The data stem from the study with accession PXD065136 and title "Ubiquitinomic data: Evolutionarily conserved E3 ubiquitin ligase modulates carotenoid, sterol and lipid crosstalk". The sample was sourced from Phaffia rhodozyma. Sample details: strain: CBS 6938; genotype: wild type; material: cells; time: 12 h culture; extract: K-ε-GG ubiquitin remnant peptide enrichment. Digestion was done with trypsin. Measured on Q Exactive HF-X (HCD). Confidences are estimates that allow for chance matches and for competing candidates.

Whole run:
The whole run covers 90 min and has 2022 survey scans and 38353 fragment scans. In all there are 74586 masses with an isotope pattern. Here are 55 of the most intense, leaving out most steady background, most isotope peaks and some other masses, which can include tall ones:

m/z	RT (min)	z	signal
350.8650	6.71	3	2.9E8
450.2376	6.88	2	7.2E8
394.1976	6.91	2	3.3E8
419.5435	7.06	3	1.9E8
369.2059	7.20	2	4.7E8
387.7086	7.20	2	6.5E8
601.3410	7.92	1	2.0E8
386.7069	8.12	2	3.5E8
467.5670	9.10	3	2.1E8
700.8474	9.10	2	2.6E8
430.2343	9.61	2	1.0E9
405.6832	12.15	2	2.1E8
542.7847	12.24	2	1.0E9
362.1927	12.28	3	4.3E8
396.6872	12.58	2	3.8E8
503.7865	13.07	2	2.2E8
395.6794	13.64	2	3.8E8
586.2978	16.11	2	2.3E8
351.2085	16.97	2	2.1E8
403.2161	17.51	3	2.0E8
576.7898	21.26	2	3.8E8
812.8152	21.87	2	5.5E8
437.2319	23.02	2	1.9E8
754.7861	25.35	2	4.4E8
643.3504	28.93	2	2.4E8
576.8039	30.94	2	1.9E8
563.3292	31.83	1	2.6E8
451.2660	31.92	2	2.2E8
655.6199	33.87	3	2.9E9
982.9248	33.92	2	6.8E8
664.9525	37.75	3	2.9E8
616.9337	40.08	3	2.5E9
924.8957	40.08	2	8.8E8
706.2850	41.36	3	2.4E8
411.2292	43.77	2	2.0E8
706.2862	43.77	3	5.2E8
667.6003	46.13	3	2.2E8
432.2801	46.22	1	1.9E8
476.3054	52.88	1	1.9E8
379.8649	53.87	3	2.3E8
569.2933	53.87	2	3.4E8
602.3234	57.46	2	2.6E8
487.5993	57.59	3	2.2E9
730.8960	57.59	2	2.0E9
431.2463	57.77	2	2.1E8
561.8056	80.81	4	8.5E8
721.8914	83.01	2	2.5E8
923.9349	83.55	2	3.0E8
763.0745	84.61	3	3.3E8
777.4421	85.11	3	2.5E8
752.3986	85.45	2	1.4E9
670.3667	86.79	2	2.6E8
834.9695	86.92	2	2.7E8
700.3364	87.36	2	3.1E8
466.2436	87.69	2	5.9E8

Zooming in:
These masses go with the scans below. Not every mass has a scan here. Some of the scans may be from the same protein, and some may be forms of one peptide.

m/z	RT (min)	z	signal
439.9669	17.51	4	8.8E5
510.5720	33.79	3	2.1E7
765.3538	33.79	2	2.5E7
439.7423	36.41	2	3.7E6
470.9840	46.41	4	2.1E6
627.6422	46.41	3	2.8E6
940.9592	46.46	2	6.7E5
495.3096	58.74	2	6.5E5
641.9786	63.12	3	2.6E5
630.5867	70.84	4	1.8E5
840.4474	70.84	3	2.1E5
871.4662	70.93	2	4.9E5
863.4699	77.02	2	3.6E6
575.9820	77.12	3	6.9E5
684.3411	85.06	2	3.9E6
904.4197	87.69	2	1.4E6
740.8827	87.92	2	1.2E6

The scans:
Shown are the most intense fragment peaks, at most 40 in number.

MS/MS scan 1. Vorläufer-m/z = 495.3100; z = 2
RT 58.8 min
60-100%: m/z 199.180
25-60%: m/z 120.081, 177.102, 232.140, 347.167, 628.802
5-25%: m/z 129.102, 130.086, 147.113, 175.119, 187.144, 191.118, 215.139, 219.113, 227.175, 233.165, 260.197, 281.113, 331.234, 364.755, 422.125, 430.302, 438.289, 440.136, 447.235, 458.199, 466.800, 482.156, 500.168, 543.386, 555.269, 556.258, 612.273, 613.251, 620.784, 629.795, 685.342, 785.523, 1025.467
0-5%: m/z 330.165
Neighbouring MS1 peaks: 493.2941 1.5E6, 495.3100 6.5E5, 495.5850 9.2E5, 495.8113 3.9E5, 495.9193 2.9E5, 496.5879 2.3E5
Annotated peaks: 147.113 = y1 +K, 260.197 = y2 +L, 331.234 = y3 +A, 430.302 = y4 +V, 543.386 = y5 +L, 785.523 = y6 +K[+114.0429], 466.800 = y7^2 +F, 447.235 = b3 +GFK[+114.0429], 129.102 = y1-H2O, 130.086 = y1-NH3, 177.102 = a2, 120.081 = immonium F
Top hit: GFK[+114.0429]LVALK (confidence 99%)
Protein: Nucleoside diphosphate kinase (A0A0F7SRV1, Phaffia rhodozyma)

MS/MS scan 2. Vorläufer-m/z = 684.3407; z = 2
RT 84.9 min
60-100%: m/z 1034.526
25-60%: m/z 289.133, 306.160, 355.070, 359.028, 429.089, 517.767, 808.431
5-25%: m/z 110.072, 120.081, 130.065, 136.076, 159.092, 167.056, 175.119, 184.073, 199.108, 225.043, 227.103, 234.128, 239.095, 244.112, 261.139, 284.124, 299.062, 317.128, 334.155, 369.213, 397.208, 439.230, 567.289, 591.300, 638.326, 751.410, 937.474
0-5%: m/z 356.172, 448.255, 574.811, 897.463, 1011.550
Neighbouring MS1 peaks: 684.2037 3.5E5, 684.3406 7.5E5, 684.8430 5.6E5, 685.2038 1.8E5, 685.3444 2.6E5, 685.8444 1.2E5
Annotated peaks: 175.119 = y1 +R, 439.230 = y3 +YT, 567.289 = y4 +Q, 638.326 = y5 +A, 751.410 = y6 +L, 808.431 = y7 +G, 937.474 = y8 +E, 1034.526 = y9 +P, 517.767 = y9^2, 591.300 = y10^2 +F, 334.155 = b2 +WF, 306.160 = a2, 199.108 = internal PE-CO, 227.103 = internal PE, 284.124 = internal PEG, 397.208 = internal PEGL, 120.081 = immonium F, 136.076 = immonium Y, 159.092 = immonium W
Top hit: WFPEGLAQYTR (confidence 99%)
Protein: Nucleoside diphosphate kinase (A0A0F7SRV1, Phaffia rhodozyma)

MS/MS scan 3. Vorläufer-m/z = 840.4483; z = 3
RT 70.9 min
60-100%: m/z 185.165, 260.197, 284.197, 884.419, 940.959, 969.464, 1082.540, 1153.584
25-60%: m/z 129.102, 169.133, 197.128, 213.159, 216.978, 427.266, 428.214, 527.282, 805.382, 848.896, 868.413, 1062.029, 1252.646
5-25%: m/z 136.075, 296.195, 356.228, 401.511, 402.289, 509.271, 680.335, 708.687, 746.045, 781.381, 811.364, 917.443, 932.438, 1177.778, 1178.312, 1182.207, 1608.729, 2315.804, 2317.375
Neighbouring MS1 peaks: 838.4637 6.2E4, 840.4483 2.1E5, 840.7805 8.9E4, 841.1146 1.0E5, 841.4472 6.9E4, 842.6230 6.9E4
Annotated peaks: 260.197 = y2 +LK, 917.443 = y8, 805.382 = y14^2, 848.896 = y15^2 +S, 884.419 = y16^2 +A, 940.959 = y17^2 +L, 1062.029 = y18^2 +K[+114.0429], 746.045 = y19^3 +L, 213.159 = b2 +LV, 284.197 = b3 +A, 129.102 = y1-H2O, 932.438 = y17-NH3^2, 185.165 = a2, 356.228 = internal LK[+114.0429], 427.266 = internal ALK[+114.0429], 136.075 = immonium Y
Top hit: LVALK[+114.0429]LASPSEEHLGNHYADLK (confidence 90%)
Protein: Nucleoside diphosphate kinase (A0A0F7SRV1, Phaffia rhodozyma)

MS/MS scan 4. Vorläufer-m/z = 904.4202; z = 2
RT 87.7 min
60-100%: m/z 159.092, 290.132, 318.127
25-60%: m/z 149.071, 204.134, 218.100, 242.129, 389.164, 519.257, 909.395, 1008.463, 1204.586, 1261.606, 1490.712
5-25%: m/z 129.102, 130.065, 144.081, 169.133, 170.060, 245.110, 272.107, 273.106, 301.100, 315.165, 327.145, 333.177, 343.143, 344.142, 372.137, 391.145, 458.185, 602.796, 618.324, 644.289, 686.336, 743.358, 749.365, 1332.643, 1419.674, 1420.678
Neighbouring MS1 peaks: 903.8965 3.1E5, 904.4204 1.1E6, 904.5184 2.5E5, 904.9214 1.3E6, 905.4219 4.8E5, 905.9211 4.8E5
Annotated peaks: 204.134 = y2 +GK, 333.177 = y3 +E, 519.257 = y4 +W, 618.324 = y5 +V, 749.365 = y6 +M, 909.395 = y7 +C[+57.0215], 1008.463 = y8 +V, 1204.586 = y10 +PV, 602.796 = y10^2, 1261.606 = y11 +G, 1332.643 = y12 +A, 1419.674 = y13 +S, 1490.712 = y14 +A, 318.127 = b2 +WM, 389.164 = b3 +A, 129.102 = y1-H2O, 315.165 = y3-H2O, 458.185 = b4-H2O, 290.132 = a2, 391.145 = internal VC[+57.0215]M, 686.336 = internal PVVC[+57.0215]MV, 159.092 = immonium W, 1420.678 = y13 isotope
Top hit: WMASAGPVVC[+57.0215]MVWEGK (confidence 99%)
Protein: Nucleoside diphosphate kinase (A0A0F7SRV1, Phaffia rhodozyma)

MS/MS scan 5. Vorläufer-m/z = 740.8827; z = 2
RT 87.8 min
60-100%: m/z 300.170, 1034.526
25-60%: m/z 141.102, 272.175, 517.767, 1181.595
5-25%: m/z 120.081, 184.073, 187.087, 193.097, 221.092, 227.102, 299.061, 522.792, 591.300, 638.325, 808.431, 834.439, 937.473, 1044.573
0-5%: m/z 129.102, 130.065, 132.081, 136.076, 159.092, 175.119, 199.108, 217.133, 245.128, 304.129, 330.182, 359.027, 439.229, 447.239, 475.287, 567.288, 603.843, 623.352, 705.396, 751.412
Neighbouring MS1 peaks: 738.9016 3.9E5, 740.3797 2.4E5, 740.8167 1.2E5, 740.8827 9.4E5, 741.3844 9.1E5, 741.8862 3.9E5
Compared with scan 2, this peptide measures about 113.08 Da heavier. The peaks in common include that scan's y4, y5, y6, y7, y8, y9, y9^2 and y10^2. Shifted by that mass: scan 2's b2 to 447.239 (b3 here).
Annotated peaks: 175.119 = y1 +R, 439.229 = y3 +YT, 567.288 = y4 +Q, 638.325 = y5 +A, 751.412 = y6 +L, 808.431 = y7 +G, 937.473 = y8 +E, 1034.526 = y9 +P, 517.767 = y9^2, 1181.595 = y10 +F, 591.300 = y10^2, 300.170 = b2 +LW, 447.239 = b3 +F, 272.175 = a2, 199.108 = internal PE-CO, 217.133 = internal FP-CO, 227.102 = internal PE, 245.128 = internal FP, 120.081 = immonium F, 136.076 = immonium Y, 159.092 = immonium W
Top hit: LWFPEGLAQYTR (confidence 99%)
Protein: Nucleoside diphosphate kinase (A0A0F7SRV1, Phaffia rhodozyma)

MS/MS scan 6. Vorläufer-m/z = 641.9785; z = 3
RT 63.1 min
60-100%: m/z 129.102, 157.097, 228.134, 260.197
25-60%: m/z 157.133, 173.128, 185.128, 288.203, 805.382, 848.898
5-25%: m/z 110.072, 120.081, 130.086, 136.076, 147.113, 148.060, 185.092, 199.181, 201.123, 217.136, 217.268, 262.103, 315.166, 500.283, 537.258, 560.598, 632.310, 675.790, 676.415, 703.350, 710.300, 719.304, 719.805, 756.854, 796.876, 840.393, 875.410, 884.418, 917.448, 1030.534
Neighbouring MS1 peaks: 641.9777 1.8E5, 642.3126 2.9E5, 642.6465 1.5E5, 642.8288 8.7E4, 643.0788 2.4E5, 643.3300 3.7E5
Relative to scan 3, the neutral mass is about 595.41 Da lighter. The peaks in common include that scan's y2, y8, y14^2, y15^2 and y16^2.
Annotated peaks: 147.113 = y1 +K, 260.197 = y2 +L, 917.448 = y8, 1030.534 = y9 +L, 756.854 = y13^2, 805.382 = y14^2 +P, 537.258 = y14^3, 848.898 = y15^2 +S, 884.418 = y16^2 +A, 157.097 = b1 +[+43.0058]-L, 228.134 = b2 +A, 315.166 = b3 +S, 130.086 = y1-NH3, 796.876 = y14-NH3^2, 840.393 = y15-NH3^2, 875.410 = y16-H2O^2, 129.102 = a1, 185.092 = internal SP, 110.072 = immonium H, 136.076 = immonium Y
Top hit: [+43.0058]-LASPSEEHLGNHYADLK (confidence 85%)
Protein: Nucleoside diphosphate kinase (A0A0F7SRV1, Phaffia rhodozyma)

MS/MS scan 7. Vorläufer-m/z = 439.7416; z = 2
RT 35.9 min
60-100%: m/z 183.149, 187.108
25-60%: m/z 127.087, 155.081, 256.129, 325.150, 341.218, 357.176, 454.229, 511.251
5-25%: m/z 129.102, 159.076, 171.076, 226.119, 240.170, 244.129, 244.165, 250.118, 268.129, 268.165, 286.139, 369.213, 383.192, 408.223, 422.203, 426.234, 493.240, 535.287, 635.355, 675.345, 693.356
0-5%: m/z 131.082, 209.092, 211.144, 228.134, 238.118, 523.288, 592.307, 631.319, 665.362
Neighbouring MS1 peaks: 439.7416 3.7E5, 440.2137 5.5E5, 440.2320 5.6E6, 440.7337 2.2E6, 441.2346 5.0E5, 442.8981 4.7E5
Annotated peaks: 244.165 = y2 +PK, 635.355 = y5 +PFF, 244.129 = b2 +DK, 129.102 = y1-H2O, 226.119 = b2-H2O
Top hit: DKPFFPK (confidence 50%)
Protein: Nucleoside diphosphate kinase (A0A0F7SRV1, Phaffia rhodozyma), if the peptide is right

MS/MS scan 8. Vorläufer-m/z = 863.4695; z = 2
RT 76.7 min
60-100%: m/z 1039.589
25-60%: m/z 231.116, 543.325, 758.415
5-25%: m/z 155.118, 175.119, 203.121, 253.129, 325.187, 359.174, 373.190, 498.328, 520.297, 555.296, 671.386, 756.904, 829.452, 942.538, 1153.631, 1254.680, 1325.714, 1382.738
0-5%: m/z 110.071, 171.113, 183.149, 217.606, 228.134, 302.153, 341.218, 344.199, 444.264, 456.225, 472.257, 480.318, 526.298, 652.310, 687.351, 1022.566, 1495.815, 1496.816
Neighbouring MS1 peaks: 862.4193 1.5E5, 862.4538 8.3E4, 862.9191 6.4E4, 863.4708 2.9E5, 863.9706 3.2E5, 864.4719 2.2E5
Annotated peaks: 175.119 = y1 +R, 543.325 = y5, 671.386 = y6 +Q, 758.415 = y7 +S, 829.452 = y8 +A, 942.538 = y9 +L, 1039.589 = y10 +P, 520.297 = y10^2, 1153.631 = y11 +N, 1254.680 = y12 +T, 1325.714 = y13 +A, 1382.738 = y14 +G, 1495.815 = y15 +L, 231.116 = b2 +VM, 344.199 = b3 +L, 472.257 = b5 +GA, 687.351 = b7 +TN, 526.298 = y5-NH3, 1022.566 = y10-NH3, 555.296 = b6-H2O, 203.121 = a2, 444.264 = a5, 171.113 = internal LG, 302.153 = internal MLG, 325.187 = internal NPL, 373.190 = internal MLGA, 1496.816 = y15 isotope
Top hit: VMLGATNPLASQPGTIR (confidence 99%)
Protein: Nucleoside diphosphate kinase (A0A0F7SRV1, Phaffia rhodozyma)

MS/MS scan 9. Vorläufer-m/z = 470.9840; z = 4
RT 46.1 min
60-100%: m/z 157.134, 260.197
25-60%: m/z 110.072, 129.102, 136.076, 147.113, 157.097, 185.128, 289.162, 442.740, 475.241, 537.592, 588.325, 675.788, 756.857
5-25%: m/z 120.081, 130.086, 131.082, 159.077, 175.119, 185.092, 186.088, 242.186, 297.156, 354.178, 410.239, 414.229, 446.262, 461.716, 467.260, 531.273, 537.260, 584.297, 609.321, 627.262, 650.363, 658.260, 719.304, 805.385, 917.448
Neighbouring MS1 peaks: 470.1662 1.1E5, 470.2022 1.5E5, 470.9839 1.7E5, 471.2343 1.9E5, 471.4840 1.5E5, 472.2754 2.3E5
Against scan 6, this peptide measures about 43.01 Da lighter. Recurring here: scan 6's y1, y2, y8, y13^2, y14^2 and y14^3. Shifted by that mass: that scan's b2 to 185.128.
Annotated peaks: 147.113 = y1 +K, 260.197 = y2 +L, 446.262 = y4 +AD, 609.321 = y5 +Y, 917.448 = y8 +GNH, 584.297 = y10^2 +HL, 756.857 = y13^2 +SEE, 805.385 = y14^2 +P, 537.260 = y14^3, 185.128 = b2 +LA, 129.102 = y1-H2O, 130.086 = y1-NH3, 242.186 = y2-H2O, 157.134 = a2, 131.082 = internal AS-CO, 157.097 = internal SP-CO, 159.077 = internal AS, 185.092 = internal SP, 110.072 = immonium H, 136.076 = immonium Y, 537.592 = y14^3 isotope
Top hit: LASPSEEHLGNHYADLK (confidence 99%)
Protein: Nucleoside diphosphate kinase (A0A0F7SRV1, Phaffia rhodozyma)

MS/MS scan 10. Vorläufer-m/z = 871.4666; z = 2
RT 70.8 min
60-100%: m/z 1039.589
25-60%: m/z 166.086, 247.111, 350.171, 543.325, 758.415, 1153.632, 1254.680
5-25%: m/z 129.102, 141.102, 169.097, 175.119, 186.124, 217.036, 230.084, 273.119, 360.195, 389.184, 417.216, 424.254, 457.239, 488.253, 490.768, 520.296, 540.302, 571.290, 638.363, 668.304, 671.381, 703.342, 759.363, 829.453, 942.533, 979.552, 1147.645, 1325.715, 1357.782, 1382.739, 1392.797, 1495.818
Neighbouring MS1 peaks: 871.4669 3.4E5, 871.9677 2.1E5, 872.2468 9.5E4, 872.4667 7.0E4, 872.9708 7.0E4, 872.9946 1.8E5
Compared with scan 8, this peptide measures about 15.99 Da heavier. Shared peaks include scan 8's y9, y10, y10^2, y11, y12, y13, y14 and y15. Shifted by that mass: scan 8's b2 to 247.111, b3 to 360.195, b5 to 488.253, b7 to 703.342.
Annotated peaks: 175.119 = y1 +R, 543.325 = y5, 671.381 = y6 +Q, 758.415 = y7 +S, 829.453 = y8 +A, 942.533 = y9 +L, 1039.589 = y10 +P, 520.296 = y10^2, 1153.632 = y11 +N, 1254.680 = y12 +T, 1325.715 = y13 +A, 1382.739 = y14 +G, 1495.818 = y15 +L, 247.111 = b2 +VM[+15.9949], 360.195 = b3 +L, 417.216 = b4 +G, 488.253 = b5 +A, 703.342 = b7 +TN, 424.254 = b5-CH4SO, 571.290 = b6-H2O, 389.184 = internal M[+15.9949]LGA
Top hit: VM[+15.9949]LGATNPLASQPGTIR (confidence 99%)
Protein: Nucleoside diphosphate kinase (A0A0F7SRV1, Phaffia rhodozyma)
Further peaks fit a co-eluting peptide: GTNLPLPAPTAAPVAQPK [z=2] - 273.119 = b3, 979.552 = y10, 1147.645 = y12, 1357.782 = y14

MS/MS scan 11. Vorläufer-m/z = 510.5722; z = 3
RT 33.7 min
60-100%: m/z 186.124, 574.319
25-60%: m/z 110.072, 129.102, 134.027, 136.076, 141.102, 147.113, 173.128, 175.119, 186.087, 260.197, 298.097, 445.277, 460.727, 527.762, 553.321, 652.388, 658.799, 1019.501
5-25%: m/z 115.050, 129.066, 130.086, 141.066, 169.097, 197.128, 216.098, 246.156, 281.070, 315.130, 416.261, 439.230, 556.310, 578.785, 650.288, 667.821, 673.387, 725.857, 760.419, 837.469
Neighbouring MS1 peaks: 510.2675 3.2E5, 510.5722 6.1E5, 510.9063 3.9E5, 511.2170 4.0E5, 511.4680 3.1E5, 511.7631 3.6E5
Annotated peaks: 147.113 = y1 +K, 260.197 = y2 +L, 445.277 = y4 +NA, 574.319 = y5 +E, 673.387 = y6 +V, 760.419 = y7 +S, 1019.501 = y10 +GSD, 578.785 = y11^2 +H, 658.799 = y12^2 +C[+57.0215], 129.102 = y1-H2O, 130.086 = y1-NH3, 556.310 = y5-H2O, 650.288 = y12-NH3^2, 186.124 = a2, 186.087 = internal NA, 298.097 = internal C[+57.0215]H, 315.130 = internal ENA, 110.072 = immonium H
Top hit: NVC[+57.0215]HGSDSVENALK (confidence 99%)
Protein: Nucleoside diphosphate kinase (A0A0F7SRV1, Phaffia rhodozyma)

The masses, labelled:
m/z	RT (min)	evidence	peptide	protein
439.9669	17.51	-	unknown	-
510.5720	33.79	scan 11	NVC[+57.0215]HGSDSVENALK	Nucleoside diphosphate kinase (A0A0F7SRV1)
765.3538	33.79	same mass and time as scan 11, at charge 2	NVC[+57.0215]HGSDSVENALK	Nucleoside diphosphate kinase (A0A0F7SRV1)
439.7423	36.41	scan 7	DKPFFPK (only a guess)	Nucleoside diphosphate kinase (A0A0F7SRV1), if the peptide is right
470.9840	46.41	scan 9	LASPSEEHLGNHYADLK	Nucleoside diphosphate kinase (A0A0F7SRV1)
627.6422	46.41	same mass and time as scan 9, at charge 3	LASPSEEHLGNHYADLK	Nucleoside diphosphate kinase (A0A0F7SRV1)
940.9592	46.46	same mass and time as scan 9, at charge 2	LASPSEEHLGNHYADLK	Nucleoside diphosphate kinase (A0A0F7SRV1)
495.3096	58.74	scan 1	GFK[+114.0429]LVALK	Nucleoside diphosphate kinase (A0A0F7SRV1)
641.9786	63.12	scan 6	[+43.0058]-LASPSEEHLGNHYADLK	Nucleoside diphosphate kinase (A0A0F7SRV1)
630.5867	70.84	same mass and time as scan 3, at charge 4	LVALK[+114.0429]LASPSEEHLGNHYADLK	Nucleoside diphosphate kinase (A0A0F7SRV1)
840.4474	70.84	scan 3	LVALK[+114.0429]LASPSEEHLGNHYADLK	Nucleoside diphosphate kinase (A0A0F7SRV1)
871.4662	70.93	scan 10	VM[+15.9949]LGATNPLASQPGTIR	Nucleoside diphosphate kinase (A0A0F7SRV1)
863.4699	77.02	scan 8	VMLGATNPLASQPGTIR	Nucleoside diphosphate kinase (A0A0F7SRV1)
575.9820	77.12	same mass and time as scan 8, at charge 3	VMLGATNPLASQPGTIR	Nucleoside diphosphate kinase (A0A0F7SRV1)
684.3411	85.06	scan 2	WFPEGLAQYTR	Nucleoside diphosphate kinase (A0A0F7SRV1)
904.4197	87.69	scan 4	WMASAGPVVC[+57.0215]MVWEGK	Nucleoside diphosphate kinase (A0A0F7SRV1)
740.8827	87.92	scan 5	LWFPEGLAQYTR	Nucleoside diphosphate kinase (A0A0F7SRV1)

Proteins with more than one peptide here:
- Scans 1, 2, 3, 4, 5, 6, 8, 9, 10 and 11: 8 peptides of Nucleoside diphosphate kinase (A0A0F7SRV1, Phaffia rhodozyma). These scans cover residues 32-56, 67-82, 90-106, 116-129 and 133-144 of its 152 residues. Scan 7 may belong here too.